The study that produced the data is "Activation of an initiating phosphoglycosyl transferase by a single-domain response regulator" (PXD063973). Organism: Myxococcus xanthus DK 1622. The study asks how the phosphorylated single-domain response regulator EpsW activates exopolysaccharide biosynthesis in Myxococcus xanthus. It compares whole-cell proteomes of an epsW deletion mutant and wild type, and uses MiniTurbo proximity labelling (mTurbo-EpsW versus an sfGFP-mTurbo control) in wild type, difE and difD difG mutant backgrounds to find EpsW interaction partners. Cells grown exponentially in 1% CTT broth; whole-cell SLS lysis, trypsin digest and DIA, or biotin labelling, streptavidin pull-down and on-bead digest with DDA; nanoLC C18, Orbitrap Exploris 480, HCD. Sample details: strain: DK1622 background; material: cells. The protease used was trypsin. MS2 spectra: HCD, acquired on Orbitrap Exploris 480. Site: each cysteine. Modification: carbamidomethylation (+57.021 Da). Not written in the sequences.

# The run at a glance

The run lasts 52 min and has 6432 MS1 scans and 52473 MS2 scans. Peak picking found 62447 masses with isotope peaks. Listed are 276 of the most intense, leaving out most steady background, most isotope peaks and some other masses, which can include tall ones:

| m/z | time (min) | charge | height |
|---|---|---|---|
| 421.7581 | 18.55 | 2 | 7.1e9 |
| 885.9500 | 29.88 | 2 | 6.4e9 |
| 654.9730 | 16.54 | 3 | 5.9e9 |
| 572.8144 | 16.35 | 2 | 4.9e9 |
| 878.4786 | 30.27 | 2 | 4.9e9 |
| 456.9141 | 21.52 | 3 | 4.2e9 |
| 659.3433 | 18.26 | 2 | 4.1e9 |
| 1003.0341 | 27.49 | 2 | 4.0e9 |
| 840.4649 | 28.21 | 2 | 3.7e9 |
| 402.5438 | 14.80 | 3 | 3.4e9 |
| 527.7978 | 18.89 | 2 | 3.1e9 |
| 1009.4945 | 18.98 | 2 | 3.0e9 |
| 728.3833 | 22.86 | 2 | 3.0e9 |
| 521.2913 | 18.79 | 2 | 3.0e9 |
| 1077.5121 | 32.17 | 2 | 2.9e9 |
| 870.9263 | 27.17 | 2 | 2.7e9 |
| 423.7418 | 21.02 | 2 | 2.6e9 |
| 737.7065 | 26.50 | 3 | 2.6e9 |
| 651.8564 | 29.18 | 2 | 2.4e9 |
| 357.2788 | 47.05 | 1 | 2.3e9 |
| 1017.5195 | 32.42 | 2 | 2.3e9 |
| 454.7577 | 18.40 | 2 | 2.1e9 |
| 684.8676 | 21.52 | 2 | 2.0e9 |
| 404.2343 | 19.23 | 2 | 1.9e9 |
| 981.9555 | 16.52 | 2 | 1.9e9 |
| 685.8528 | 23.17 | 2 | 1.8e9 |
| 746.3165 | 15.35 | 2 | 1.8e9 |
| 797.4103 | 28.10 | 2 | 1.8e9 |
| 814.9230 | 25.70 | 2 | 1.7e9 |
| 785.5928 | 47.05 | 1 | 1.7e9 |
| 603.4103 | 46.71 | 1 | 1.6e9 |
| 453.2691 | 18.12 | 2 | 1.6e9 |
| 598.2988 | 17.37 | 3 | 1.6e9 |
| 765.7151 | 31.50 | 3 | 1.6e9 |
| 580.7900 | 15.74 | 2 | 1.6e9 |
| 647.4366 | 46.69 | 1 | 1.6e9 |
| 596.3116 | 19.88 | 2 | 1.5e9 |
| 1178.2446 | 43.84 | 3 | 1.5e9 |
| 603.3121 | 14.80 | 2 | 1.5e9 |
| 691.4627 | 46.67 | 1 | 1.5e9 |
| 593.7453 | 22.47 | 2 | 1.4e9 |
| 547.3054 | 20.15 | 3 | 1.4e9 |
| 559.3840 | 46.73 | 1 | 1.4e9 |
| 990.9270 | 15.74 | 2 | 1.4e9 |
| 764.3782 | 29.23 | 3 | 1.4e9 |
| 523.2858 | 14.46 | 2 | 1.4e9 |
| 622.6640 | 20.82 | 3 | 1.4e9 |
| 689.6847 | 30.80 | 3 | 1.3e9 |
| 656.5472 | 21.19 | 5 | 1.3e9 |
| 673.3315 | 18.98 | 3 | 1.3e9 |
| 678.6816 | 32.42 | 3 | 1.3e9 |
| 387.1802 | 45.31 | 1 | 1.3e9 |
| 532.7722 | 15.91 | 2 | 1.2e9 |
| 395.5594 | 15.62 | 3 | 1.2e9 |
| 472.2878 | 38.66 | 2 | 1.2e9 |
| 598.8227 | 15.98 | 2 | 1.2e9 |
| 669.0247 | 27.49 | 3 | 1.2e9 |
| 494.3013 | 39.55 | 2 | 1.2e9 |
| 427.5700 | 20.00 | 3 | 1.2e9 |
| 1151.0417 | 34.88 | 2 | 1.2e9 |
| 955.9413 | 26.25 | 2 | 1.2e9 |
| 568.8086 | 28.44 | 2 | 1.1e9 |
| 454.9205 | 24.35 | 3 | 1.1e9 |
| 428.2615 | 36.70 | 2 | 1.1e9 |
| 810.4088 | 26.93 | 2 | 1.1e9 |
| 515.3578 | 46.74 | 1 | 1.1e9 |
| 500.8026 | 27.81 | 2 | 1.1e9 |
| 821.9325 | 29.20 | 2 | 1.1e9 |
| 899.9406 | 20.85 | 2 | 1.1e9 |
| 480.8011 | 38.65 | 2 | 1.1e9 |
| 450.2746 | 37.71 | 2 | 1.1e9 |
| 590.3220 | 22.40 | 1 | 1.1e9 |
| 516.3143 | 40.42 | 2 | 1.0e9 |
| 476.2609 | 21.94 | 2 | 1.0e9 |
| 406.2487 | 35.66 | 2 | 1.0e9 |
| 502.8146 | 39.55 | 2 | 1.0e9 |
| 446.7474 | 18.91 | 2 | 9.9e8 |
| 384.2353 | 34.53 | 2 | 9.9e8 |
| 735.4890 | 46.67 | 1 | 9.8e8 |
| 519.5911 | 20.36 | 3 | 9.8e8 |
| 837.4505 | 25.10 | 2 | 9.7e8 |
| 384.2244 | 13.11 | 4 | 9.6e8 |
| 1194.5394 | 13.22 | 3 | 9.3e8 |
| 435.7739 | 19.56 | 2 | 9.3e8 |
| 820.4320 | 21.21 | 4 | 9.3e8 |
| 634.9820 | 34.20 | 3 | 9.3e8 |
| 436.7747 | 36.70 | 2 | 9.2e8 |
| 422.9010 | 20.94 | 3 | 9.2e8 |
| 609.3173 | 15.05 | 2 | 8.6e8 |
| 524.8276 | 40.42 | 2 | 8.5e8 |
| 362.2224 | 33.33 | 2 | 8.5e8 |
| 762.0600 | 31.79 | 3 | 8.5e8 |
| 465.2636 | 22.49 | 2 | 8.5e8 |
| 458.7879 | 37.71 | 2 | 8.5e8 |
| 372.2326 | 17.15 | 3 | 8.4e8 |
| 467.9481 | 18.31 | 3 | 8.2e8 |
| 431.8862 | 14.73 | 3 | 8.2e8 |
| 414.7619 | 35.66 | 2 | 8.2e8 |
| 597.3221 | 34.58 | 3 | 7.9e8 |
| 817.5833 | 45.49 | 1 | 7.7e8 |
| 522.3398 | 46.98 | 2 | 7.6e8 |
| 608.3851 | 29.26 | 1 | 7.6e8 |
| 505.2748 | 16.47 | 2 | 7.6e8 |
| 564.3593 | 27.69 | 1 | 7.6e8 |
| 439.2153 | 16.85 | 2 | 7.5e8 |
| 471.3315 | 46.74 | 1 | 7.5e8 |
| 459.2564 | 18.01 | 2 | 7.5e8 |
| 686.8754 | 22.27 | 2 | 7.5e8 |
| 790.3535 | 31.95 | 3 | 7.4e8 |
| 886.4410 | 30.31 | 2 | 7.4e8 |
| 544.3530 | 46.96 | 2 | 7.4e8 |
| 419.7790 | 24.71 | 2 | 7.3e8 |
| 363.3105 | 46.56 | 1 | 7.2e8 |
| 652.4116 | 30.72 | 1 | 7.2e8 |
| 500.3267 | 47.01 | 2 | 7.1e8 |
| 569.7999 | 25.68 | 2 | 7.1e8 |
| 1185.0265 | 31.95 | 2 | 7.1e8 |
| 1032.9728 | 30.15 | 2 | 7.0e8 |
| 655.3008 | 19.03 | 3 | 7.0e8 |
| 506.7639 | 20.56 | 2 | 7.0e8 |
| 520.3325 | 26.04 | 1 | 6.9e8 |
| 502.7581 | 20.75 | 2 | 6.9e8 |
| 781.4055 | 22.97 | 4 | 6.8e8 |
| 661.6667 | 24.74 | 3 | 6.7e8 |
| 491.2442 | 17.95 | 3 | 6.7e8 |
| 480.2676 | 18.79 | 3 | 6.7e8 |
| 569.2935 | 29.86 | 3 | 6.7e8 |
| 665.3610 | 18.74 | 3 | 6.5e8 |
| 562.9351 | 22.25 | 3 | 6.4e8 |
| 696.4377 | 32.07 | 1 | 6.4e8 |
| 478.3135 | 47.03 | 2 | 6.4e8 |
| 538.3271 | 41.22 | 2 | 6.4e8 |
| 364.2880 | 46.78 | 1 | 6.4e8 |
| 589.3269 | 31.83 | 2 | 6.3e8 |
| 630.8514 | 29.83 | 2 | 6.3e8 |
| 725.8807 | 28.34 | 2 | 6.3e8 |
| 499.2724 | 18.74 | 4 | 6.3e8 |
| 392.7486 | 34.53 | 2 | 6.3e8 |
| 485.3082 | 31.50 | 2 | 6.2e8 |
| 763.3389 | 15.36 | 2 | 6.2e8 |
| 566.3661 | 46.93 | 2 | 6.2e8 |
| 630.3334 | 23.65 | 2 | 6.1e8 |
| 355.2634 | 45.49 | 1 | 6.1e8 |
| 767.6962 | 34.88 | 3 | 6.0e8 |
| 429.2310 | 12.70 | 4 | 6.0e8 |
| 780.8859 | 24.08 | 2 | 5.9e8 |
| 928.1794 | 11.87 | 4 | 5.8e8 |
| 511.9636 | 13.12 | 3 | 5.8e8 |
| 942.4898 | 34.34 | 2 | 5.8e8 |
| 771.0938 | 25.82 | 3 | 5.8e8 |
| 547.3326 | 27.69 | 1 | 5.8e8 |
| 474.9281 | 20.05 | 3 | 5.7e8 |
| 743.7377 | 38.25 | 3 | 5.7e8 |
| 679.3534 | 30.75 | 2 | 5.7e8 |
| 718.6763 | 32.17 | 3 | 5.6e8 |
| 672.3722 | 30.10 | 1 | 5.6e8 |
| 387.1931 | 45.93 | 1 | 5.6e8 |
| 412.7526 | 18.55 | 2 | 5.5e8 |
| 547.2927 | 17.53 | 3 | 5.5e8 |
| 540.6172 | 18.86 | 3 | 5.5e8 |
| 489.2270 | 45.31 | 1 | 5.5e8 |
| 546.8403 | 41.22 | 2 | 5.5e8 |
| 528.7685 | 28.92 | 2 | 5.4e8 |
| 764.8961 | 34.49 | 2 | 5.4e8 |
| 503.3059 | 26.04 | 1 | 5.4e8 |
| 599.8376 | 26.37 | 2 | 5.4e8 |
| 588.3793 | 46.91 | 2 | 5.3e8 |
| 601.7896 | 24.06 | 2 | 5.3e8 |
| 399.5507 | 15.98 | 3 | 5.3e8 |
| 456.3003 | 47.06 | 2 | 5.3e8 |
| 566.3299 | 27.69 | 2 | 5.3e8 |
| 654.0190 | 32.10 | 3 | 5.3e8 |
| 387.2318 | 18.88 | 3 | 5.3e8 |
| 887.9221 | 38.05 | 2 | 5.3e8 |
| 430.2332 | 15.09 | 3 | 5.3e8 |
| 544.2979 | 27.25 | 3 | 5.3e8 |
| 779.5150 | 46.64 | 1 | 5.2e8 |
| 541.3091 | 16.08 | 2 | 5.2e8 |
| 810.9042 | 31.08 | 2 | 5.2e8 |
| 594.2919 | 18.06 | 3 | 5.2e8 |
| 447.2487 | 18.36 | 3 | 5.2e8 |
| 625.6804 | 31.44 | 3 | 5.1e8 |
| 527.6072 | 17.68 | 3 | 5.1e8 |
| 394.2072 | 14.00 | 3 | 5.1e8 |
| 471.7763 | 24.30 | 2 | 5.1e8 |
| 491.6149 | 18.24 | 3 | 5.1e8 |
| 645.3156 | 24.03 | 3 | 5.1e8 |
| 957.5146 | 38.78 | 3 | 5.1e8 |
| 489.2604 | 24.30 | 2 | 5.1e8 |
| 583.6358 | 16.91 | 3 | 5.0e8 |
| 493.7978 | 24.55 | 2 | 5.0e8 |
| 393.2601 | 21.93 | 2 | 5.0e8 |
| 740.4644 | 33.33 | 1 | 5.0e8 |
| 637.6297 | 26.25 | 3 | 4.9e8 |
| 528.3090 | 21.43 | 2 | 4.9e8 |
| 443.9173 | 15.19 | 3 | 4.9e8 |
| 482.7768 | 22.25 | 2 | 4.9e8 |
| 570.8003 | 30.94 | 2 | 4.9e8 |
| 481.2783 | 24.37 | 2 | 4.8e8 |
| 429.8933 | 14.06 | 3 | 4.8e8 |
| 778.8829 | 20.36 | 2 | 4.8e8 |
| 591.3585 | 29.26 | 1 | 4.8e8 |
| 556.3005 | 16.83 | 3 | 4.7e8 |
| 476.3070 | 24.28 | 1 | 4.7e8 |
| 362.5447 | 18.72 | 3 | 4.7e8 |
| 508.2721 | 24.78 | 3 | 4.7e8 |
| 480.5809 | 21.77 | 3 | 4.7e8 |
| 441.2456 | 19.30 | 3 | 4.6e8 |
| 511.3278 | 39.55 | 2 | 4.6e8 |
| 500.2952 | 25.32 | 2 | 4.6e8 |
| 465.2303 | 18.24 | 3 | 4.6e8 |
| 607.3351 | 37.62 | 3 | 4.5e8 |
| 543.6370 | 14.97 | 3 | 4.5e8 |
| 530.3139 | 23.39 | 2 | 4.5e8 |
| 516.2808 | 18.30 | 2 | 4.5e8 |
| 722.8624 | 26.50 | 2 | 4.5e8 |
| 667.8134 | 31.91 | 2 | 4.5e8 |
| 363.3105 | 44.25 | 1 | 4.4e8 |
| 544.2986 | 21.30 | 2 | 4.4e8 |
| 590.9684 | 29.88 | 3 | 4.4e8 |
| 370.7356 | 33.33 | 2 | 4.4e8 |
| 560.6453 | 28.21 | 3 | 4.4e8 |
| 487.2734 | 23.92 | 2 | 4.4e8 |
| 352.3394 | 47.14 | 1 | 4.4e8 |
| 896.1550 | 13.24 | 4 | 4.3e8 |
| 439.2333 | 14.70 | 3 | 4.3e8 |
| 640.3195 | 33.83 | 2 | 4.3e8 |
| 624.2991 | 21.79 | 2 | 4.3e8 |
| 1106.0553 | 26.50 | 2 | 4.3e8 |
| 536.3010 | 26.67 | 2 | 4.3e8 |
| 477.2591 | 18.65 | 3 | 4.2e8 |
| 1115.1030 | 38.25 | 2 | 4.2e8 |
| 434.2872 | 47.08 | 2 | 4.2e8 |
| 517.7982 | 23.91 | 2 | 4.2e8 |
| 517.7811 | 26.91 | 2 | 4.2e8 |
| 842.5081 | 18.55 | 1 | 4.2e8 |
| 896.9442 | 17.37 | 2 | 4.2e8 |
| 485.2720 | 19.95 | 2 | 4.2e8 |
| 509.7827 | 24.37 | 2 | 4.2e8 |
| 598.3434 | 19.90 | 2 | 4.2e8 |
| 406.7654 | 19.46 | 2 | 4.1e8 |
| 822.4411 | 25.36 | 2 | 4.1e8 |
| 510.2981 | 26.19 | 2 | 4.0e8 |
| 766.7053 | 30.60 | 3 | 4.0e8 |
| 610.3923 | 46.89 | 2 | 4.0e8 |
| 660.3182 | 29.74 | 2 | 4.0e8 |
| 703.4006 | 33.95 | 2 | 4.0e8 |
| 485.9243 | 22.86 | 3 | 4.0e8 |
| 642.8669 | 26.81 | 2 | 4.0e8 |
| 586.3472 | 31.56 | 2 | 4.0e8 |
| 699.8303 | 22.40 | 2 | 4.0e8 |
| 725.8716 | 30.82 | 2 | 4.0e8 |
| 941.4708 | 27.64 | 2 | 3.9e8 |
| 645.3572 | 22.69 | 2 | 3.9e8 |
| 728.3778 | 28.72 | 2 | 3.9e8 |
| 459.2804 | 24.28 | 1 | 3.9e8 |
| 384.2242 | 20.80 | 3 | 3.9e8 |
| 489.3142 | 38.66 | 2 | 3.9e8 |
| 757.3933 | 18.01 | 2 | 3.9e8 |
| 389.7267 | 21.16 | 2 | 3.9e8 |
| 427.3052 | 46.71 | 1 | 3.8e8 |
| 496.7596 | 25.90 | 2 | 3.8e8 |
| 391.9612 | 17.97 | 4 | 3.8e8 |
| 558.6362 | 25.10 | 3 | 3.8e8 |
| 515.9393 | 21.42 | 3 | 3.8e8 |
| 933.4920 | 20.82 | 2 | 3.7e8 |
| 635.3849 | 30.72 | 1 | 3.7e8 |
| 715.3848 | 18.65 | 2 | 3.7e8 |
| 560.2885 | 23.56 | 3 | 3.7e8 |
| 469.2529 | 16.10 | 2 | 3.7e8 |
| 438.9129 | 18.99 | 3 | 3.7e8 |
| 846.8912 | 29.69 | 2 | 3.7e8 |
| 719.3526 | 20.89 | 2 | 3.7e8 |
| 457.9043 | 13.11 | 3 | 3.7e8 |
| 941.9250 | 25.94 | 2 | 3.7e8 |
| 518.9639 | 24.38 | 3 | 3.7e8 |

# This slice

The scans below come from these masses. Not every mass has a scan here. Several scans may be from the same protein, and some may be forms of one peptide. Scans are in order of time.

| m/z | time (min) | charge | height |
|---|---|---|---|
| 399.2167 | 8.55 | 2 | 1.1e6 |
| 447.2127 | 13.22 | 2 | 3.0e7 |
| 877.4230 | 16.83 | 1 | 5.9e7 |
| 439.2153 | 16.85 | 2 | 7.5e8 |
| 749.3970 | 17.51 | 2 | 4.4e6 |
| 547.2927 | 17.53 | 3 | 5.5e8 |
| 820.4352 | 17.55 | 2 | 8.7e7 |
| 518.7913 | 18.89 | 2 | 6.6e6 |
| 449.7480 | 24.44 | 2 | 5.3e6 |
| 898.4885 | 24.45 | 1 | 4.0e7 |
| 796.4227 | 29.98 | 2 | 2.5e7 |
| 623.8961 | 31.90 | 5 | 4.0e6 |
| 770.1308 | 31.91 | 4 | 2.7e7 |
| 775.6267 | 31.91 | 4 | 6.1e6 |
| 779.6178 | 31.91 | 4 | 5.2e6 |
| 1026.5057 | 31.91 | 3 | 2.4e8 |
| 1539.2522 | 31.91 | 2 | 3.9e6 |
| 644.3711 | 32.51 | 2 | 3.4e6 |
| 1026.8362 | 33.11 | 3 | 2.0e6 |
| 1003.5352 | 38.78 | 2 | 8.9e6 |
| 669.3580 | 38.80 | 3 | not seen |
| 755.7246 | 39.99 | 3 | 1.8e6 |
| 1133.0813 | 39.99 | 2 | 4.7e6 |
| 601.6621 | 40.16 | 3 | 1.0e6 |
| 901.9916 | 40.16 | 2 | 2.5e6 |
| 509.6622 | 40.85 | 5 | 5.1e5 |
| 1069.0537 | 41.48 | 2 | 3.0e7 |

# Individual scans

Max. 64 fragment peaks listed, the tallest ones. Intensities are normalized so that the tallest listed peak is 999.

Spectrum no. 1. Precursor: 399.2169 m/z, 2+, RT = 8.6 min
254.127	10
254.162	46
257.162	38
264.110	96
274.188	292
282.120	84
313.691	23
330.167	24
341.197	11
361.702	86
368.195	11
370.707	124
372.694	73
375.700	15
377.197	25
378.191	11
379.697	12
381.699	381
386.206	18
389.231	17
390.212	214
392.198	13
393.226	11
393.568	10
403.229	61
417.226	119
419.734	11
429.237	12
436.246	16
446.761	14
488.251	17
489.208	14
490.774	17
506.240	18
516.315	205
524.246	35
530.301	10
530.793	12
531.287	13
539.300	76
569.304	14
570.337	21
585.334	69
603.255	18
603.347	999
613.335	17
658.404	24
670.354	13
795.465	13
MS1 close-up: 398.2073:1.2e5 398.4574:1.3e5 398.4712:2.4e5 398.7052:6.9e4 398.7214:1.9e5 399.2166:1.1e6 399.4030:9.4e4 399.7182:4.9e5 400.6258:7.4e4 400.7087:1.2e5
Ion assignments: 254.127 is a3 | 257.162 is y2-NH3 | 264.110 is b3-H2O | 274.188 is y2 | 282.120 is b3 | 330.167 is int SIE | 361.702 is y6-H2O++ | 370.707 is y6++ | 377.197 is b4-H2O | 386.206 is y3-NH3 | 390.212 is precursor-H2O++ | 403.229 is y3 | 429.237 is int SIEV | 506.240 is b5-H2O | 516.315 is y4 | 524.246 is b5 | 585.334 is y5-H2O | 603.347 is y5
Possible identities:
* GHSIEVR (0.99)

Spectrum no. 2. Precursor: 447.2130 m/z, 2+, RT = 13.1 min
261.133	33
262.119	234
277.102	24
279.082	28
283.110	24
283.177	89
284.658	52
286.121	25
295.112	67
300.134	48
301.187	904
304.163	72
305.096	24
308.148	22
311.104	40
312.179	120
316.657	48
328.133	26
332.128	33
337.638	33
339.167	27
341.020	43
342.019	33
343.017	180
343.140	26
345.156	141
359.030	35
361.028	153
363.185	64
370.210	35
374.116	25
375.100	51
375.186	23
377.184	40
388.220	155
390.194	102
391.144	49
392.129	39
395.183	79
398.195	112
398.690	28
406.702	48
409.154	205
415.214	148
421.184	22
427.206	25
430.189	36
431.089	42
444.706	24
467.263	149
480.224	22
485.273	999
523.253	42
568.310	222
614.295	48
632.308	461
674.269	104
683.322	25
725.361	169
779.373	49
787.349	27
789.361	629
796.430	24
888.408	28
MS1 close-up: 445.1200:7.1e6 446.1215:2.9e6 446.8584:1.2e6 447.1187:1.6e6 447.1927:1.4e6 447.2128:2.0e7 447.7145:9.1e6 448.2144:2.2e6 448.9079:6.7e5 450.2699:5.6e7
Ion assignments: 262.119 is b2 | 283.177 is y3-H2O | 284.658 is y6-CH4SO++ | 295.112 is int FM[+15.9949] | 301.187 is y3 | 308.148 is y6-NH3++ | 316.657 is y6++ | 332.128 is int M[+15.9949]PS | 339.167 is int PSPG | 345.156 is b3-CH4SO | 370.210 is y4-H2O | 388.220 is y4 | 390.194 is y7++ | 391.144 is b3-H2O | 392.129 is b3-NH3 | 409.154 is b3 | 415.214 is precursor-CH4SO++ | 467.263 is y5-H2O | 485.273 is y5 | 568.310 is y6-CH4SO | 614.295 is y6-H2O | 632.308 is y6 | 779.373 is y7
Possible identities:
* NFM[+15.9949]PSPGK (0.99)

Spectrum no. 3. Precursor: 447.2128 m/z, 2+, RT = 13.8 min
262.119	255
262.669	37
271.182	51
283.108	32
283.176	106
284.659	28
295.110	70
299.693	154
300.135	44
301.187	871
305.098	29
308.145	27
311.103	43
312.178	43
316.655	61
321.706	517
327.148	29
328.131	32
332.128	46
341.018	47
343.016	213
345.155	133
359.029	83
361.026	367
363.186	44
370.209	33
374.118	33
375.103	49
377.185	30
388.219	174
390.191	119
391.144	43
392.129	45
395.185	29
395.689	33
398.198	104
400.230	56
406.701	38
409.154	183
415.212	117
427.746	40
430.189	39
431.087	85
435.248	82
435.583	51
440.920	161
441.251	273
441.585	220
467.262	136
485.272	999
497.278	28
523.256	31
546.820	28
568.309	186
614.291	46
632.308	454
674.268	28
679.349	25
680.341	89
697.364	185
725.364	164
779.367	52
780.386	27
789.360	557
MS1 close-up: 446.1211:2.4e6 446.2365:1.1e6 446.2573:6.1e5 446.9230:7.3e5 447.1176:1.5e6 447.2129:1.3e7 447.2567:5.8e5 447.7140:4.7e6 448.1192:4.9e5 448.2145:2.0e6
The same precursor as scan 2. Recurring here: scan 2's b2, b3, y3, y4, y5, y6, y6++ and y7++.
Ion assignments: 262.119 is b2 | 283.176 is y3-H2O | 284.659 is y6-CH4SO++ | 295.110 is int FM[+15.9949] | 301.187 is y3 | 308.145 is y6-NH3++ | 316.655 is y6++ | 332.128 is int M[+15.9949]PS | 345.155 is b3-CH4SO | 370.209 is y4-H2O | 388.219 is y4 | 390.191 is y7++ | 391.144 is b3-H2O | 392.129 is b3-NH3 | 409.154 is b3 | 415.212 is precursor-CH4SO++ | 467.262 is y5-H2O | 485.272 is y5 | 568.309 is y6-CH4SO | 614.291 is y6-H2O | 632.308 is y6
Possible identities:
* NFM[+15.9949]PSPGK (0.99)

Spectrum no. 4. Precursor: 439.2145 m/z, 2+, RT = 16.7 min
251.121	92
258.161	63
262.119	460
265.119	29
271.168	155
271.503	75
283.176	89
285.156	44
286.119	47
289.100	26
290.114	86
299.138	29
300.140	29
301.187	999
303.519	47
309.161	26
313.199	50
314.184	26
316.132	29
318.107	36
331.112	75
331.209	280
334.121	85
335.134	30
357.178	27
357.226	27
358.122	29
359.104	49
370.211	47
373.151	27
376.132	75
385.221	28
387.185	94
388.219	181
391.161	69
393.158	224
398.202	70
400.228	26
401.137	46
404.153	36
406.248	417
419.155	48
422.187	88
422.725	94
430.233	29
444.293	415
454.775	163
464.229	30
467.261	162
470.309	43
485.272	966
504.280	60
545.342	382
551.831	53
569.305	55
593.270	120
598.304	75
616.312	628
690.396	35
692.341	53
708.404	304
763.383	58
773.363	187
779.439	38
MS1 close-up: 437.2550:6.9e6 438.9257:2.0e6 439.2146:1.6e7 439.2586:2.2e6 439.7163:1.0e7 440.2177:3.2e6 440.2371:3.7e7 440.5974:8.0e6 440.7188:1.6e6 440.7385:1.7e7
Against scan 3, the neutral mass is about 16.00 Da lighter. Recurring here: scan 3's b2, y3, y4 and y5. Moved by the same mass: that scan's b3 to 393.158, y6 to 616.312.
Ion assignments: 262.119 is b2 | 283.176 is y3-H2O | 301.187 is y3 | 316.132 is int MPS | 370.211 is y4-H2O | 376.132 is b3-NH3 | 388.219 is y4 | 393.158 is b3 | 467.261 is y5-H2O | 485.272 is y5 | 598.304 is y6-H2O | 616.312 is y6 | 763.383 is y7
Possible identities:
* NFMPSPGK (0.99)

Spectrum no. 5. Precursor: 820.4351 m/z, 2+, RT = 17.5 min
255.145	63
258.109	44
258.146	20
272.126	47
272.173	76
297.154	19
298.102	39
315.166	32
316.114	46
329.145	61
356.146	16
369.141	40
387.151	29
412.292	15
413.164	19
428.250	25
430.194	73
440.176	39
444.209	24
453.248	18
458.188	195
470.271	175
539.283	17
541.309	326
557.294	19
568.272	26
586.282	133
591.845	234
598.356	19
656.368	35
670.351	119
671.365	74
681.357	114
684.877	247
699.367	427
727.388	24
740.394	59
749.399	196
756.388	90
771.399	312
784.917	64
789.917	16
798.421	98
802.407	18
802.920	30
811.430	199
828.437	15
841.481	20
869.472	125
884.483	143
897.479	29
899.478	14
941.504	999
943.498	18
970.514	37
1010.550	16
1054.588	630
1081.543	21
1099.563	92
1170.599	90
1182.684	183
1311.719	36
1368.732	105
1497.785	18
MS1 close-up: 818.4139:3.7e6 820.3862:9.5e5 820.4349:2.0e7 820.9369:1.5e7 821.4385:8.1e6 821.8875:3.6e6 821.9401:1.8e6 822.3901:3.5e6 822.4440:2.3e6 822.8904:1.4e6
Ion assignments: 255.145 is y2-NH3 | 258.109 is int AEG | 258.146 is int EK | 272.126 is b3 | 272.173 is y2 | 297.154 is int GEK-H2O | 298.102 is int EGE-H2O | 315.166 is int GEK | 316.114 is int EGE | 329.145 is b4 | 387.151 is int AEGE | 412.292 is int KLGL | 428.250 is int GEKL | 430.194 is a5 | 440.176 is b5-H2O | 444.209 is int EGEK | 453.248 is y4-NH3 | 458.188 is b5 | 470.271 is y4 | 541.309 is y5 | 568.272 is b6-H2O | 586.282 is b6 | 591.845 is y11++ | 656.368 is y12++ | 670.351 is y6 | 681.357 is b7-H2O | 684.877 is y13++ | 699.367 is b7 | 740.394 is y14-H2O++ | 749.399 is y14++ | 756.388 is b8 | 771.399 is y7 | 784.917 is y15++ | 811.430 is precursor-H2O++ | 841.481 is a9 | 869.472 is b9 | 884.483 is y8 | 941.504 is y9 | 970.514 is b10 | 1054.588 is y10 | 1081.543 is b11-H2O | 1099.563 is b11 | 1170.599 is b12 | 1182.684 is y11 | 1311.719 is y12 | 1497.785 is y14
Possible identities:
* AAEGEKLGLTEAPTPR (0.99)

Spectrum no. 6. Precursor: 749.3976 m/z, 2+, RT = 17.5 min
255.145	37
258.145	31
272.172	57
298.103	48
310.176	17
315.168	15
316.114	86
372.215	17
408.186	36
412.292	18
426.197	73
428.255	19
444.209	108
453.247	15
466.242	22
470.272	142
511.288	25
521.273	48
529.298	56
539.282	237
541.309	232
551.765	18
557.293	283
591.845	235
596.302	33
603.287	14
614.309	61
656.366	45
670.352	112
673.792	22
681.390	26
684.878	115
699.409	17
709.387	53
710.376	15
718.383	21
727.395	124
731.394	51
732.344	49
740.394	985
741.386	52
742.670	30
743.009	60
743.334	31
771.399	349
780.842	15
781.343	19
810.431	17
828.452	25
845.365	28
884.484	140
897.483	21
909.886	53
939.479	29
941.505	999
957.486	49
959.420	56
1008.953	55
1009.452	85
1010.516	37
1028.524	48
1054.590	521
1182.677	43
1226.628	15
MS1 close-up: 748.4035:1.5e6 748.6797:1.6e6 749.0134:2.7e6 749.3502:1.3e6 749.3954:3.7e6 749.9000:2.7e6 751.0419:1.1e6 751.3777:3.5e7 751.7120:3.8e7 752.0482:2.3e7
Relative to scan 5, this peptide measures about 142.08 Da lighter. The peaks in common include scan 5's y7, y8, y9, y10, y11, y11++, y12++ and y13++. Shifted by that mass: scan 5's b5 to 316.114 (b3 here), b6 to 444.209 (b4 here), b7 to 557.293 (b5 here), b8 to 614.309 (b6 here), b9 to 727.395 (b7 here).
Ion assignments: 255.145 is y2-NH3 | 258.145 is int EK | 272.172 is y2 | 298.103 is b3-H2O | 315.168 is int GEK | 316.114 is b3 | 412.292 is int KLGL | 426.197 is b4-H2O | 444.209 is b4 | 453.247 is y4-NH3 | 470.272 is y4 | 529.298 is a5 | 539.282 is b5-H2O | 541.309 is y5 | 557.293 is b5 | 591.845 is y11++ | 596.302 is b6-H2O | 614.309 is b6 | 656.366 is y12++ | 670.352 is y6 | 684.878 is y13++ | 709.387 is b7-H2O | 710.376 is b7-NH3 | 727.395 is b7 | 740.394 is precursor-H2O++ | 771.399 is y7 | 810.431 is b8-H2O | 828.452 is b8 | 884.484 is y8 | 939.479 is b9-H2O | 941.505 is y9 | 957.486 is b9 | 1010.516 is b10-H2O | 1028.524 is b10 | 1054.590 is y10 | 1182.677 is y11 | 1226.628 is b12
Possible identities:
* EGEKLGLTEAPTPR (0.99)

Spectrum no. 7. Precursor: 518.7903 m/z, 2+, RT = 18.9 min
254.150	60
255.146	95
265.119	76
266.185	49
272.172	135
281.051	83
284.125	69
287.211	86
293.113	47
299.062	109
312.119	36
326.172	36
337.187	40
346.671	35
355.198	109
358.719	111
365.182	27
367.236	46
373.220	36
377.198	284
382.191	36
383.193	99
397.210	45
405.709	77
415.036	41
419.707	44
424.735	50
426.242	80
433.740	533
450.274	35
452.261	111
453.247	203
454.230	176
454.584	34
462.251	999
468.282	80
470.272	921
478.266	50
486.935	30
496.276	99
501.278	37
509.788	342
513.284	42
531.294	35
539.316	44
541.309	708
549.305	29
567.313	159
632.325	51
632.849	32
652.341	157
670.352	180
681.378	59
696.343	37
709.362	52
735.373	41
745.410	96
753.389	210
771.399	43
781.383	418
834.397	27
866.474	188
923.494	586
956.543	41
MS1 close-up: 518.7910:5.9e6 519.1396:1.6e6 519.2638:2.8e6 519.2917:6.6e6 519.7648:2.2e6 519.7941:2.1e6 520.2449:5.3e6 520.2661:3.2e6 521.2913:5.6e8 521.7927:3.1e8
Compared with scan 6, the neutral mass is about 461.21 Da lighter. Shared peaks include scan 6's y2, y4, y5 and y6. Shifted by that mass: scan 6's b8 to 367.236 (b4 here), b9 to 496.276 (b5 here), b10 to 567.313 (b6 here).
Ion assignments: 254.150 is int GLT[-18.0106] | 255.146 is y2-NH3 | 266.185 is b3-H2O | 272.172 is y2 | 284.125 is int T[-18.0106]EA | 326.172 is int LT[-18.0106]E | 367.236 is b4 | 373.220 is y3 | 377.198 is y7++ | 383.193 is int GLT[-18.0106]E | 397.210 is int LT[-18.0106]EA | 424.735 is y8-H2O++ | 433.740 is y8++ | 452.261 is y4-H2O | 453.247 is y4-NH3 | 462.251 is y9++ | 468.282 is a5 | 470.272 is y4 | 478.266 is b5-H2O | 496.276 is b5 | 509.788 is precursor-H2O++ | 539.316 is a6 | 541.309 is y5 | 549.305 is b6-H2O | 567.313 is b6 | 652.341 is y6-H2O | 670.352 is y6 | 735.373 is y7-H2O | 753.389 is y7 | 866.474 is y8 | 923.494 is y9
Possible identities:
* LGLT[-18.0106]EAPTPR (0.85)

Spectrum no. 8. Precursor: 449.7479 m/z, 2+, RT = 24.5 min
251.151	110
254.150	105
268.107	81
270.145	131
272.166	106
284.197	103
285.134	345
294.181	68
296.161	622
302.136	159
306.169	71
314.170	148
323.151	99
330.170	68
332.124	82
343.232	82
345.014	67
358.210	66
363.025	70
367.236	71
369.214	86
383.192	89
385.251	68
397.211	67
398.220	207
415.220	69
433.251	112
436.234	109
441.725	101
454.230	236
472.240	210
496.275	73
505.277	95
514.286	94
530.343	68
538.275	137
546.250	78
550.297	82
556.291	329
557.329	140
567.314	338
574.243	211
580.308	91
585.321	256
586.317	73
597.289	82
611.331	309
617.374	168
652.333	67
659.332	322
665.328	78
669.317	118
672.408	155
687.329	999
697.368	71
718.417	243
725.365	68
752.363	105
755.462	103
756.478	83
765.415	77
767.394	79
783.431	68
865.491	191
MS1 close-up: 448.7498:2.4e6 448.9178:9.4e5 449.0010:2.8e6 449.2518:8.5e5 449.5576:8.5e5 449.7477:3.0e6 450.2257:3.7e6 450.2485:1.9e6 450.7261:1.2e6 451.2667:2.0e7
Ion assignments: 270.145 is int APT | 284.197 is b3 | 296.161 is y3-H2O | 302.136 is int TEA | 314.170 is y3 | 367.236 is b4-H2O | 385.251 is b4 | 415.220 is int LTEA | 496.275 is b5-H2O | 514.286 is b5 | 557.329 is a6 | 567.314 is b6-H2O | 585.321 is b6 | 597.289 is y6-H2O | 765.415 is b8-H2O | 767.394 is y8-H2O | 783.431 is b8
Possible identities:
* LGLTEAPTP (0.98)

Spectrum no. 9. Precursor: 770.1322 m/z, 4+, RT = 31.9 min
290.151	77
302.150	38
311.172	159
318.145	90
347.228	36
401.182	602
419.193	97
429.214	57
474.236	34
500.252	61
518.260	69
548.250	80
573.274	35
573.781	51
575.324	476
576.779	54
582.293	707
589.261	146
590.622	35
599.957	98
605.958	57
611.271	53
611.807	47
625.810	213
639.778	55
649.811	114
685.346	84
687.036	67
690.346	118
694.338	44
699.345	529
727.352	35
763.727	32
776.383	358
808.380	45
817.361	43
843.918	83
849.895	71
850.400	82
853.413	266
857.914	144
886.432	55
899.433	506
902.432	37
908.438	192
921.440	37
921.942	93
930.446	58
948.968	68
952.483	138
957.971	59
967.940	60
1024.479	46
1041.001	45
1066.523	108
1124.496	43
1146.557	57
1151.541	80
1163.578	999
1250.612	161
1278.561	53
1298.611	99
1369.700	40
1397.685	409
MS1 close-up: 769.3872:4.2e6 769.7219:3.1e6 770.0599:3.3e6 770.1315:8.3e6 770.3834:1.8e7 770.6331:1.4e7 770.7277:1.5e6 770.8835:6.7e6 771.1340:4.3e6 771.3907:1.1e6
Ion assignments: 302.150 is int FPG | 311.172 is b4 | 318.145 is int PGY | 347.228 is y3 | 419.193 is int PGYT | 429.214 is int PMIS | 474.236 is int PNVY | 518.260 is int PGYTV | 573.781 is y10-NH3++ | 575.324 is y5 | 582.293 is y10++ | 589.261 is int PNVYD | 625.810 is b13++ | 690.346 is y6 | 699.345 is b14++ | 776.383 is b16++ | 853.413 is y7 | 857.914 is b17++ | 899.433 is b18-H2O++ | 908.438 is b18++ | 948.968 is b19-H2O++ | 952.483 is y8 | 957.971 is b19++ | 1066.523 is y9 | 1146.557 is y10-NH3 | 1151.541 is b12 | 1163.578 is y10 | 1250.612 is b13 | 1397.685 is b14
Possible identities:
* VPGGPNVRDDSGVFPGYTVPNVYDPMISK (0.99)

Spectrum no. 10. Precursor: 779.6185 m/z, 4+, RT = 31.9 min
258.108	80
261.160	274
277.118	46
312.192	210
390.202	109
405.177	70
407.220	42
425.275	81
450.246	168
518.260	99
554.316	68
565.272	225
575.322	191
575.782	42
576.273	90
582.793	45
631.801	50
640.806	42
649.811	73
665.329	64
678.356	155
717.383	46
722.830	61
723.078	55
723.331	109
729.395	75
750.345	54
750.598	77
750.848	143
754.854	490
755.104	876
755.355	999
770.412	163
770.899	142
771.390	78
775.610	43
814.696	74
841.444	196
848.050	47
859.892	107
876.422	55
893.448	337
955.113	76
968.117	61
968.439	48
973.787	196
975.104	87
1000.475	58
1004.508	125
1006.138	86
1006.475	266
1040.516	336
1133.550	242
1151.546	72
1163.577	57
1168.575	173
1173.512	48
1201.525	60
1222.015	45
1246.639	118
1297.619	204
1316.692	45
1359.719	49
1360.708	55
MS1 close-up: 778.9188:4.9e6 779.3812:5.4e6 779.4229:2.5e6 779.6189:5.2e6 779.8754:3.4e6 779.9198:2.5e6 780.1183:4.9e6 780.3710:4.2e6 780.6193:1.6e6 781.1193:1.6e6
Ion assignments: 575.322 is y5 | 576.273 is b12++ | 754.854 is y28++++ | 755.104 is y28++++ M+1 | 755.355 is y28++++ M+2 | 859.892 is y15++ | 973.787 is y27+++ | 1006.138 is y28+++ | 1006.475 is y28+++ M+1 | 1133.550 is b12-H2O | 1151.546 is b12 | 1201.525 is y10 | 1297.619 is y23++
Possible identities:
* VPGGPNVRDDSGVFPGYTVPNVYDPMISK plus a calcium ion in place of two protons (+37.947 Da), site not determined (0.40)

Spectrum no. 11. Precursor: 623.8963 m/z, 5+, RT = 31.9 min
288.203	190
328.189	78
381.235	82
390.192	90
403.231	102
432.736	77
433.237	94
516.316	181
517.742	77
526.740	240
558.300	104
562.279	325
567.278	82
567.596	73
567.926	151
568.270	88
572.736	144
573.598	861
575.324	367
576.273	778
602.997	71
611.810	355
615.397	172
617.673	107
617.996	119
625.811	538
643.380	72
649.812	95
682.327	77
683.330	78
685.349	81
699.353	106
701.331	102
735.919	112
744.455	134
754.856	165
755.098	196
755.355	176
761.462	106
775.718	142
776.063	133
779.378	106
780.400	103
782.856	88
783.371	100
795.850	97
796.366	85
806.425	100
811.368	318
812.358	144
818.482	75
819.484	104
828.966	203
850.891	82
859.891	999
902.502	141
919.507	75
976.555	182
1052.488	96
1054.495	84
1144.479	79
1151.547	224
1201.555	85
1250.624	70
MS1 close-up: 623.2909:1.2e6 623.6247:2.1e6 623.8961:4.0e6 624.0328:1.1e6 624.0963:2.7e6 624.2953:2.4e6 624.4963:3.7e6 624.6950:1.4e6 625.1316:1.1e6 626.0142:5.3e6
Ion assignments: 558.300 is y5-NH3 | 567.278 is b12-H2O++ | 575.324 is y5 | 576.273 is b12++ | 625.811 is b13++ | 699.353 is b14++ | 701.331 is y12++ | 782.856 is y13++ | 811.368 is y14++ | 850.891 is y15-H2O++ | 859.891 is y15++ | 1151.547 is b12 | 1250.624 is b13
Possible identities:
* VPGGPNVRDDSGVFPGYTVPNVYDPMISK + a calcium ion in place of two protons (+37.947 Da) (site open) (0.40)

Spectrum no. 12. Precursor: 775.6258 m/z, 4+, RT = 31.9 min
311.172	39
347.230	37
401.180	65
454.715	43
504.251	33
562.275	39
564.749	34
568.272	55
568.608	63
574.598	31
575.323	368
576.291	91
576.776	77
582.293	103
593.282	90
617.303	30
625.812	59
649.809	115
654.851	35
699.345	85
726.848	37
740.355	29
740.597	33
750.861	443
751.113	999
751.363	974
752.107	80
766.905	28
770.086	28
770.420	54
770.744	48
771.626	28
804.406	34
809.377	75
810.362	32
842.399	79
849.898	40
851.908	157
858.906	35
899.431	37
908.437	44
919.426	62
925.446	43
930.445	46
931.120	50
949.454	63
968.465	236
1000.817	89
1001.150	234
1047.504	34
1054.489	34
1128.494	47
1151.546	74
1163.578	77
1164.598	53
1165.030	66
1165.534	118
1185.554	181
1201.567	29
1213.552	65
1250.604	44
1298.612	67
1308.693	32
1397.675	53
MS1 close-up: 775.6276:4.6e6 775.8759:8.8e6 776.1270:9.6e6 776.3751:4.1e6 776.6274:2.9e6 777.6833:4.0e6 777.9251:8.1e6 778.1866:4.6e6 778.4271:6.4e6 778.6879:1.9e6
Ion assignments: 311.172 is b4 | 347.230 is y3 | 504.251 is b10++ | 575.323 is y5 | 593.282 is y10++ | 617.303 is b13-NH3++ | 625.812 is b13++ | 699.345 is b14++ | 750.861 is y28++++ | 751.113 is y28++++ M+1 | 751.363 is y28++++ M+2 | 851.908 is y15++ | 899.431 is b18-H2O++ | 908.437 is b18++ | 925.446 is y16++ | 930.445 is y25+++ | 949.454 is y26+++ | 968.465 is y27+++ | 1000.817 is y28+++ | 1001.150 is y28+++ M+1 | 1151.546 is b12 | 1185.554 is y10 | 1250.604 is b13 | 1397.675 is b14
Possible identities:
* VPGGPNVRDDSGVFPGYTVPNVYDPMISK plus a sodium ion in place of a proton (+21.982 Da), site not determined (0.40)

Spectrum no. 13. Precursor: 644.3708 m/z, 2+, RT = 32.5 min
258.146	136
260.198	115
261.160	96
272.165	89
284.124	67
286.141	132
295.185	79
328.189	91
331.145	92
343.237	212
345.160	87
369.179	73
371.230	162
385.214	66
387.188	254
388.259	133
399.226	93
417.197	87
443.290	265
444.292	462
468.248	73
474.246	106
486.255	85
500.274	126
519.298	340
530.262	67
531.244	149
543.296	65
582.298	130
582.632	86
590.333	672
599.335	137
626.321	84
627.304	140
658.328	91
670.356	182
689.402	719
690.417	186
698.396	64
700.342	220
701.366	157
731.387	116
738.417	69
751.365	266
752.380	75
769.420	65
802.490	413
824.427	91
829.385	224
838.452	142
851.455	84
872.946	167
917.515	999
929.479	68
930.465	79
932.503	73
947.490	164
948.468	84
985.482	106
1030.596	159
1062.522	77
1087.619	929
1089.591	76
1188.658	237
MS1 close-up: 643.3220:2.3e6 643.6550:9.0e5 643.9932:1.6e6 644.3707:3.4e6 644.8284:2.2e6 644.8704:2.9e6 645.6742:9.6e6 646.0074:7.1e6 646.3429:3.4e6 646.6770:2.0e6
Ion assignments: 258.146 is b3 | 260.198 is y2 | 286.141 is int GLD | 328.189 is int DLV | 331.145 is int AMQ | 343.237 is a4 | 371.230 is b4 | 387.188 is int TGLD | 388.259 is y3 | 399.226 is int GLDL | 468.248 is b5-H2O | 486.255 is b5 | 519.298 is y4 | 590.333 is y5 | 599.335 is b6 | 689.402 is y6 | 698.396 is b7 | 802.490 is y7 | 917.515 is y8 | 1030.596 is y9 | 1087.619 is y10 | 1188.658 is y11
Possible identities:
* VTGLDLVAMQIK (0.99)

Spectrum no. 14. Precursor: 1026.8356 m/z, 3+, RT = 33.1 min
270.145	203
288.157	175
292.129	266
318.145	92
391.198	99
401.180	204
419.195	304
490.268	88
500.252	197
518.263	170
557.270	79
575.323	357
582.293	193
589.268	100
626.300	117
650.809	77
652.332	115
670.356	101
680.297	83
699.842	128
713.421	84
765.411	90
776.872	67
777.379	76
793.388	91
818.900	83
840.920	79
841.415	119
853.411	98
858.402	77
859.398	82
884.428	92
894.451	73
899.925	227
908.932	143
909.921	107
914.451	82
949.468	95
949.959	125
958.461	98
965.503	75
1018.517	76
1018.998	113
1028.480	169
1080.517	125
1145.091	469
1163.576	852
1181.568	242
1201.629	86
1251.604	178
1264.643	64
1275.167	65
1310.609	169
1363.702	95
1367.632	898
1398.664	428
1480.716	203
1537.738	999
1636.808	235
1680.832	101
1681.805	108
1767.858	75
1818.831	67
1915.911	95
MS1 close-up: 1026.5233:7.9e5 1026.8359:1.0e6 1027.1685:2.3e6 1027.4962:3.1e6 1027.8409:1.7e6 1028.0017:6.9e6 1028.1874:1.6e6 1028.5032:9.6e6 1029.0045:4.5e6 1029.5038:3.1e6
Against scan 9, the neutral mass is about 0.99 Da heavier. The peaks in common include scan 9's y5, y7, y10 and y10++. Shifted by that mass, divided by the ion's charge: scan 9's b13 to 1251.604, b13++ to 626.300, b14 to 1398.664, b14++ to 699.842, b16++ to 776.872.
Ion assignments: 318.145 is int PGY | 391.198 is int SGVF | 419.195 is int PGYT | 518.263 is int PGYTV | 575.323 is y5 | 582.293 is y10++ | 626.300 is b13++ | 699.842 is b14++ | 776.872 is b16++ | 777.379 is b16++ M+1 | 840.920 is y15++ | 841.415 is y15++ M+1 | 853.411 is y7 | 858.402 is b17++ | 899.925 is b18-H2O++ | 908.932 is b18++ | 914.451 is y16++ | 949.468 is b19-H2O++ | 949.959 is b19-NH3++ | 958.461 is b19++ | 1163.576 is y10 | 1251.604 is b13 | 1363.702 is y12 | 1398.664 is b14 | 1680.832 is y15 | 1915.911 is b19
Possible identities:
* VPGGPN[+0.9840]VRDDSGVFPGYTVPNVYDPMISK (0.65)

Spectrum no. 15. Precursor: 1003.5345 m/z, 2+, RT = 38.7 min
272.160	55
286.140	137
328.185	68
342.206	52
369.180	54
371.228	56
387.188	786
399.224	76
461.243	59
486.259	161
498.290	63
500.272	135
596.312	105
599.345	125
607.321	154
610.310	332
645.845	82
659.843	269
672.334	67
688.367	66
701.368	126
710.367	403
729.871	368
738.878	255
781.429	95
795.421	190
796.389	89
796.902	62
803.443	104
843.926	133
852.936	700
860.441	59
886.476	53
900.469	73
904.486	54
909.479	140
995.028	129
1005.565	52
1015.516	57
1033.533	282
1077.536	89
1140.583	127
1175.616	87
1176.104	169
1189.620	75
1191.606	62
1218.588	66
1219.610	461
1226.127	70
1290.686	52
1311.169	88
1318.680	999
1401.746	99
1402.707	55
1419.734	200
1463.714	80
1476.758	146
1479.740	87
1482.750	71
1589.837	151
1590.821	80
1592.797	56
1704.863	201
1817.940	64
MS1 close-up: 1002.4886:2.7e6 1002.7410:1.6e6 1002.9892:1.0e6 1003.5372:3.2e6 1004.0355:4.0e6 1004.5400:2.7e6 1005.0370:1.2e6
Ion assignments: 272.160 is int TGL | 286.140 is int GLD | 328.185 is int DLV | 342.206 is int LDL | 371.228 is int VTGL | 387.188 is int TGLD | 399.224 is y4-H2O | 607.321 is b5 | 610.310 is b10++ | 659.843 is b11++ | 701.368 is b12-H2O++ | 710.367 is b12++ | 729.871 is b13-H2O++ | 738.878 is b13++ | 795.421 is b14++ | 803.443 is b7 | 843.926 is b15-H2O++ | 852.936 is b15++ | 886.476 is b8-H2O | 900.469 is b16-H2O++ | 904.486 is b8 | 909.479 is b16++ | 995.028 is precursor-NH3++ | 1015.516 is b9-H2O | 1033.533 is b9 | 1219.610 is b10 | 1290.686 is a11 | 1318.680 is b11 | 1402.707 is b12-NH3 | 1419.734 is b12 | 1476.758 is b13 | 1589.837 is b14 | 1704.863 is b15 | 1817.940 is b16
Possible identities:
* LQVEHPVTEWVTGLDLVA (0.99)

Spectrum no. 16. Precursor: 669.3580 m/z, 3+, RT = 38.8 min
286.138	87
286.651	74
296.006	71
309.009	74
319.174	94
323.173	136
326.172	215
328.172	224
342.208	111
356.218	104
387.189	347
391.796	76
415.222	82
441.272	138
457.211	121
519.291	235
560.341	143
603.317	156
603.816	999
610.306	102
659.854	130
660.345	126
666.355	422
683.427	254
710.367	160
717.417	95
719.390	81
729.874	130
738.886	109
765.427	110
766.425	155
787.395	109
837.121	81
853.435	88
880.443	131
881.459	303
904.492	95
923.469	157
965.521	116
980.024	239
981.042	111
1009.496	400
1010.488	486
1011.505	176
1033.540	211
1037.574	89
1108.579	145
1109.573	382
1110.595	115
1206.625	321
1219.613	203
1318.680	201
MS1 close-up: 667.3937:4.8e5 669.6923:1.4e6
The same neutral mass as scan 15, in a different charge state and at about the same time. Recurring here: scan 15's b8, b9, b10, b10++, b11, b11++, b12++ and b13++.
Ion assignments: 610.306 is b10++ | 659.854 is b11++ | 710.367 is b12++ | 729.874 is b13-H2O++ | 738.886 is b13++ | 904.492 is b8 | 1033.540 is b9 | 1219.613 is b10 | 1318.680 is b11
Possible identities:
* LQVEHPVTEWVTGLDLVA (0.80)

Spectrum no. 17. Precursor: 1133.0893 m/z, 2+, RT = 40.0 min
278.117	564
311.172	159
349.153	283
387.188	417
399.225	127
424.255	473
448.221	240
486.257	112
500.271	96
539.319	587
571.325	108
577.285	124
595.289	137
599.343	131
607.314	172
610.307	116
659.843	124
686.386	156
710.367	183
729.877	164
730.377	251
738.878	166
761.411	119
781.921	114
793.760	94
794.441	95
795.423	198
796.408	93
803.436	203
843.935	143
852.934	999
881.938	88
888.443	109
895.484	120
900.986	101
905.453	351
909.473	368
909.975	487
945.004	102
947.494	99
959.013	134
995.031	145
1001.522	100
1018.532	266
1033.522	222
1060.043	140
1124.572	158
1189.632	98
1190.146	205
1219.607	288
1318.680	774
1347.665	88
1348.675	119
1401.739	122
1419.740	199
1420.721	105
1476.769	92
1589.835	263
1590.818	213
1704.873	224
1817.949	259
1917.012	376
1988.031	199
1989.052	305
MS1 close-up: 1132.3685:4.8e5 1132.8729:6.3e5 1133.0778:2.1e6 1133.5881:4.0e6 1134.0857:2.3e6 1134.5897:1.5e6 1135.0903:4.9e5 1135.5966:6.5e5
Against scan 15, the neutral mass is about 259.11 Da heavier. Shared peaks include scan 15's b13, b13++, b14, b14++, b15, b15++, b16 and b16++.
Ion assignments: 278.117 is y2 | 349.153 is y3 | 387.188 is int TGLD | 399.225 is int GLDL | 448.221 is y4 | 607.314 is b5 | 610.307 is b10++ | 659.843 is b11++ | 710.367 is b12++ | 729.877 is b13-H2O++ | 730.377 is b13-NH3++ | 738.878 is b13++ | 795.423 is b14++ | 803.436 is b7 | 843.935 is b15-H2O++ | 852.934 is b15++ | 909.473 is b16++ | 909.975 is b16++ M+1 | 947.494 is y9 | 959.013 is b17++ | 1033.522 is b9 | 1060.043 is b19++ | 1124.572 is precursor-NH3++ | 1219.607 is b10 | 1318.680 is b11 | 1401.739 is b12-H2O | 1419.740 is b12 | 1476.769 is b13 | 1589.835 is b14 | 1704.873 is b15 | 1817.949 is b16 | 1917.012 is b17 | 1988.031 is b18
Possible identities:
* LQVEHPVTEWVTGLDLVAMQ (0.90)

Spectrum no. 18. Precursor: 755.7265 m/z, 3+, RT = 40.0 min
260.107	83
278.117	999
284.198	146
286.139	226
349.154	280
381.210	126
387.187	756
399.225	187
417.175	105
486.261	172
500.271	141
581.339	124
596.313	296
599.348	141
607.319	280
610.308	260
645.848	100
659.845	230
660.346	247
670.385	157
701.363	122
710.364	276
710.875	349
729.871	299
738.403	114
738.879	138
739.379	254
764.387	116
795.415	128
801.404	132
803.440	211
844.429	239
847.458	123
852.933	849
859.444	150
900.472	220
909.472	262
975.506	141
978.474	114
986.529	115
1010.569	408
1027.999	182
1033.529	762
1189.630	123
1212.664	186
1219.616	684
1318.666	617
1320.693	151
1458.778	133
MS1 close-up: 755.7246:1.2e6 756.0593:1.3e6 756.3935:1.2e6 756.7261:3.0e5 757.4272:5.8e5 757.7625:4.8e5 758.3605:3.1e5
The same neutral mass as scan 17, in a different charge state and at about the same time. Shared peaks include that scan's b11++, b12++, b13++, b14++, b15++, b16++, y2 and y3.
Ion assignments: 260.107 is y2-H2O | 278.117 is y2 | 284.198 is int LVA | 286.139 is int GLD | 349.154 is y3 | 387.187 is int TGLD | 399.225 is int GLDL | 417.175 is int TEW | 607.319 is b5 | 610.308 is b10++ | 659.845 is b11++ | 660.346 is b11++ M+1 | 701.363 is b12-H2O++ | 710.364 is b12++ | 729.871 is b13-H2O++ | 738.879 is b13++ | 795.415 is b14++ | 803.440 is b7 | 844.429 is b15-NH3++ | 852.933 is b15++ | 900.472 is b16-H2O++ | 909.472 is b16++ | 1033.529 is b9 | 1219.616 is b10 | 1318.666 is b11
Possible identities:
* LQVEHPVTEWVTGLDLVAMQ (0.99)

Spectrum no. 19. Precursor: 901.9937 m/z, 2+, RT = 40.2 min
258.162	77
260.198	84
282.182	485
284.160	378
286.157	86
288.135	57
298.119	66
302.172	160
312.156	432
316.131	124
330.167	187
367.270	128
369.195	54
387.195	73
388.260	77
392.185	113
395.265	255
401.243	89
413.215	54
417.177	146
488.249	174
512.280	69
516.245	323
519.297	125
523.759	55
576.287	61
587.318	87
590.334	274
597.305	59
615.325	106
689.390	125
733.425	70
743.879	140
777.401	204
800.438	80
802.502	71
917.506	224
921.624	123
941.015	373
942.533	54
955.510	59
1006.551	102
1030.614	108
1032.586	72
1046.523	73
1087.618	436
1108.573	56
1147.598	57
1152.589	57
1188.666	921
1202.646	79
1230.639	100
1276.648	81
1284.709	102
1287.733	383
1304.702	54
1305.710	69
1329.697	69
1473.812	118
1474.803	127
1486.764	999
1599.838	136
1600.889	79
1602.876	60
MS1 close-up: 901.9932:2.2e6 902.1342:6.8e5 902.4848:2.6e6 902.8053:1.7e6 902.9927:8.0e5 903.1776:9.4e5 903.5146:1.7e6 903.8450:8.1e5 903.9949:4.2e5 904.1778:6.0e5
Against scan 13, the neutral mass is about 515.25 Da heavier. Recurring here: that scan's y4, y5, y6, y7, y8, y9, y10 and y11.
Ion assignments: 258.162 is int WV-CO | 260.198 is y2 | 286.157 is int WV | 288.135 is int EW-CO | 298.119 is int EW-H2O | 302.172 is a3 | 312.156 is b3-H2O | 316.131 is int EW | 330.167 is b3 | 388.260 is y3 | 417.177 is int TEW | 488.249 is a4 | 516.245 is b4 | 519.297 is y4 | 587.318 is a5 | 590.334 is y5 | 597.305 is b5-H2O | 615.325 is b5 | 689.390 is y6 | 802.502 is y7 | 917.506 is y8 | 1030.614 is y9 | 1087.618 is y10 | 1188.666 is y11 | 1287.733 is y12 | 1473.812 is y13 | 1602.876 is y14
Possible identities:
* VTEWVTGLDLVAMQIK (0.99)

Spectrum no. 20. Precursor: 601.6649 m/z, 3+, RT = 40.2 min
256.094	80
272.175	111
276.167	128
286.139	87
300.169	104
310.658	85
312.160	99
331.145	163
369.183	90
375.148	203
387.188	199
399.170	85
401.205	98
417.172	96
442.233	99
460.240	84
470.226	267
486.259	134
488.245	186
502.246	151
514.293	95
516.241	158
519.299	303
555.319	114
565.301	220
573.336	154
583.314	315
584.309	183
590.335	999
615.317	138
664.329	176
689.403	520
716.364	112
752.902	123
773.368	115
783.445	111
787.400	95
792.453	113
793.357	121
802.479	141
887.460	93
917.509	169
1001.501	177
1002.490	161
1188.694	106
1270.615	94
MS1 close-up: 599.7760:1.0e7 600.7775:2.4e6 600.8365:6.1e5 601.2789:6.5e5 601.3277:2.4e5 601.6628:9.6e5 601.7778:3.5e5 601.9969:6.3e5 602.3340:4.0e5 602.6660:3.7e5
Same neutral mass as scan 19, in a different charge state and at about the same time. The peaks in common include scan 19's b4, b5, y4, y5, y6 and y8.
Ion assignments: 286.139 is int GLD | 312.160 is b3-H2O | 331.145 is int AMQ | 387.188 is int TGLD | 516.241 is b4 | 519.299 is y4 | 590.335 is y5 | 615.317 is b5 | 689.403 is y6 | 716.364 is b6 | 773.368 is b7 | 802.479 is y7 | 917.509 is y8 | 1001.501 is b9
Possible identities:
* VTEWVTGLDLVAMQIK (0.99)

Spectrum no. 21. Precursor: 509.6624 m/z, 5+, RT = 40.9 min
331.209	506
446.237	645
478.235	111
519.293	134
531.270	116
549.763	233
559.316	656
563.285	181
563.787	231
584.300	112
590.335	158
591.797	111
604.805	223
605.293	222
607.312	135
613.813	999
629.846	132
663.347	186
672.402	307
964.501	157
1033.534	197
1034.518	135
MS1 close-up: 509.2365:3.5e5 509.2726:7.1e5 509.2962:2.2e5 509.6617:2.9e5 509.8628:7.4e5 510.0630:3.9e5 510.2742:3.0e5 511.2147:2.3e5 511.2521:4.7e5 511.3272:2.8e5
Ion assignments: 478.235 is y8++ | 519.293 is y4 | 563.285 is y10++ | 563.787 is y10++ M+1 | 590.335 is y5 | 604.805 is y11-H2O++ | 605.293 is y11-NH3++ | 613.813 is y11++ | 663.347 is y12++ | 1033.534 is b9
Possible identities:
* LQVEHPVTEWVTGLDLVAMQIK with a calcium ion in place of two protons (+37.947 Da); the site is not settled (0.40)

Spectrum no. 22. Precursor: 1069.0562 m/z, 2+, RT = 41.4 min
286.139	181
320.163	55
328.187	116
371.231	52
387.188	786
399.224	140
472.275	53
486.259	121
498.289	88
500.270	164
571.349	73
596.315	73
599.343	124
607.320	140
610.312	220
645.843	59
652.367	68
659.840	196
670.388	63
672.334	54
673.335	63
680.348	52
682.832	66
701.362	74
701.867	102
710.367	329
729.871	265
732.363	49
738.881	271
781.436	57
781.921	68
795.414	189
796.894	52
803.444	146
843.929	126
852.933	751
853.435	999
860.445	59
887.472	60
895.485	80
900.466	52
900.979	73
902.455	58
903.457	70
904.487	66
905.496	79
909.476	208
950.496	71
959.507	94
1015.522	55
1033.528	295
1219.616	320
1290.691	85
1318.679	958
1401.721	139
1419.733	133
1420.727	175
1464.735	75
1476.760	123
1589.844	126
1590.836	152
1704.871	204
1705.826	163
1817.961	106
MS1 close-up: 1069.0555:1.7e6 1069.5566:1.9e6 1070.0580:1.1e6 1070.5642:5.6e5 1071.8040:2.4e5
Against scan 18, this peptide measures about 128.06 Da lighter. The peaks in common include that scan's b10++, b11, b11++, b12++, b13++, b14++, b15++ and b16++.
Ion assignments: 286.139 is int GLD | 320.163 is y3 | 328.187 is int DLV | 371.231 is int VTGL | 387.188 is int TGLD | 399.224 is int GLDL | 607.320 is b5 | 610.312 is b10++ | 659.840 is b11++ | 701.362 is b12-H2O++ | 701.867 is b12-NH3++ | 710.367 is b12++ | 729.871 is b13-H2O++ | 738.881 is b13++ | 795.414 is b14++ | 803.444 is b7 | 843.929 is b15-H2O++ | 852.933 is b15++ | 853.435 is b15++ M+1 | 887.472 is b8-NH3 | 900.466 is b16-H2O++ | 900.979 is b16-NH3++ | 904.487 is b8 | 909.476 is b16++ | 950.496 is b17-NH3++ | 1015.522 is b9-H2O | 1033.528 is b9 | 1219.616 is b10 | 1290.691 is a11 | 1318.679 is b11 | 1401.721 is b12-H2O | 1419.733 is b12 | 1420.727 is b12 M+1 | 1476.760 is b13 | 1589.844 is b14 | 1590.836 is b14 M+1 | 1704.871 is b15 | 1817.961 is b16
Possible identities:
* LQVEHPVTEWVTGLDLVAM (0.99)

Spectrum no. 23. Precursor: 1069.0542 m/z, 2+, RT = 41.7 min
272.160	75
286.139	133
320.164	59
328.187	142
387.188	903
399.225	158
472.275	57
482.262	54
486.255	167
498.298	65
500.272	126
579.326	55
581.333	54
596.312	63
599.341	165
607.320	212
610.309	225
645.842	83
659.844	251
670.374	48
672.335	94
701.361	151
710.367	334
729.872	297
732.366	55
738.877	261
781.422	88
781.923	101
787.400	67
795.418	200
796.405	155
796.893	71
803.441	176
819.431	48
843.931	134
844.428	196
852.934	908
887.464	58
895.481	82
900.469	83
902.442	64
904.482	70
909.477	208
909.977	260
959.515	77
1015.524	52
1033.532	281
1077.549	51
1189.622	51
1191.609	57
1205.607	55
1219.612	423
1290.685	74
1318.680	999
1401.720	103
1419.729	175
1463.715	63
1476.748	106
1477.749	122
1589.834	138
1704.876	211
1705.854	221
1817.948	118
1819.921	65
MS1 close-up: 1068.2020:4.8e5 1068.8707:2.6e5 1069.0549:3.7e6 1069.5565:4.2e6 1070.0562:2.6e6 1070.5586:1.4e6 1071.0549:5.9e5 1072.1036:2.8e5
Same precursor as scan 22 and at about the same time. The peaks in common include scan 22's b13, b13++, b14, b14++, b15++, b16, b16++ and y3.
Ion assignments: 272.160 is int TGL | 286.139 is int GLD | 320.164 is y3 | 328.187 is int DLV | 387.188 is int TGLD | 399.225 is int GLDL | 579.326 is a5 | 607.320 is b5 | 610.309 is b10++ | 659.844 is b11++ | 701.361 is b12-H2O++ | 710.367 is b12++ | 729.872 is b13-H2O++ | 738.877 is b13++ | 795.418 is b14++ | 803.441 is b7 | 819.431 is y8 | 843.931 is b15-H2O++ | 844.428 is b15-NH3++ | 852.934 is b15++ | 887.464 is b8-NH3 | 904.482 is b8 | 909.477 is b16++ | 909.977 is b16++ M+1 | 1015.524 is b9-H2O | 1033.532 is b9 | 1191.609 is a10 | 1219.612 is b10 | 1290.685 is a11 | 1318.680 is b11 | 1401.720 is b12-H2O | 1419.729 is b12 | 1476.748 is b13 | 1477.749 is b13 M+1 | 1589.834 is b14 | 1817.948 is b16
Possible identities:
* LQVEHPVTEWVTGLDLVAM (0.99)

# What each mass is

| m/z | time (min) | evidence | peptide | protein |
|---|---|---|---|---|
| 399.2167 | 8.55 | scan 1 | GHSIEVR | pccA |
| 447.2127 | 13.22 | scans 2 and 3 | NFM[+15.9949]PSPGK | pccA |
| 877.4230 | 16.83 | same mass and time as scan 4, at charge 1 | NFMPSPGK | pccA |
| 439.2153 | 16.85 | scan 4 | NFMPSPGK | pccA |
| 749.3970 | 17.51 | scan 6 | EGEKLGLTEAPTPR | pccA |
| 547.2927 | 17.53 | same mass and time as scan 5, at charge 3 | AAEGEKLGLTEAPTPR | pccA |
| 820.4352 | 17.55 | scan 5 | AAEGEKLGLTEAPTPR | pccA |
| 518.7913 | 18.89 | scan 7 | LGLT[-18.0106]EAPTPR | pccA |
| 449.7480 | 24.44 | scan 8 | LGLTEAPTP | pccA |
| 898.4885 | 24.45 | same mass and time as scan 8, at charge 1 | LGLTEAPTP | pccA |
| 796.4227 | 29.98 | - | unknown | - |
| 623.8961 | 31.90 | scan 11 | VPGGPNVRDDSGVFPGYTVPNVYDPMISK and a calcium ion in place of two protons (+37.947 Da), position not fixed by the fragments (only a guess) | pccA, if the peptide is right |
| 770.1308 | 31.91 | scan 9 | VPGGPNVRDDSGVFPGYTVPNVYDPMISK | pccA |
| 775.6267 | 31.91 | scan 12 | VPGGPNVRDDSGVFPGYTVPNVYDPMISK with a sodium ion in place of a proton (+21.982 Da); the site is not settled (only a guess) | pccA, if the peptide is right |
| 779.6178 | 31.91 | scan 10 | VPGGPNVRDDSGVFPGYTVPNVYDPMISK with a calcium ion in place of two protons (+37.947 Da); the site is not settled (only a guess) | pccA, if the peptide is right |
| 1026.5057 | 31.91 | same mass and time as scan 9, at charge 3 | VPGGPNVRDDSGVFPGYTVPNVYDPMISK | pccA |
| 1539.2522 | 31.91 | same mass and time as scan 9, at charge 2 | VPGGPNVRDDSGVFPGYTVPNVYDPMISK | pccA |
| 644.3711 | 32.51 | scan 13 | VTGLDLVAMQIK | pccA |
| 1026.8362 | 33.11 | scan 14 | VPGGPN[+0.9840]VRDDSGVFPGYTVPNVYDPMISK (uncertain) | pccA, if the peptide is right |
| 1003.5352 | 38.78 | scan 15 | LQVEHPVTEWVTGLDLVA | pccA |
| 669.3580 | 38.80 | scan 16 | LQVEHPVTEWVTGLDLVA (uncertain) | pccA, if the peptide is right |
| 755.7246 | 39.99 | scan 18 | LQVEHPVTEWVTGLDLVAMQ | pccA |
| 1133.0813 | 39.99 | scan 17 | LQVEHPVTEWVTGLDLVAMQ | pccA |
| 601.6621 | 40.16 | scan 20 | VTEWVTGLDLVAMQIK | pccA |
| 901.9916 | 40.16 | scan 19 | VTEWVTGLDLVAMQIK | pccA |
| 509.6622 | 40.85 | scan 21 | LQVEHPVTEWVTGLDLVAMQIK and a calcium ion in place of two protons (+37.947 Da), position not fixed by the fragments (only a guess) | pccA, if the peptide is right |
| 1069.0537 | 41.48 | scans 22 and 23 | LQVEHPVTEWVTGLDLVAM | pccA |

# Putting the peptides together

- Scans 1, 2, 3, 4, 5, 6, 7, 8, 9, 13, 15, 17, 18, 19, 20, 22 and 23: 12 peptides of Propionyl-CoA carboxylase, alpha subunit (pccA, Q1DDA2). These scans cover residues 295-339, 348-355 and 361-389 of its 505 residues. Scans 10, 11, 12, 14, 16 and 21 may belong here too.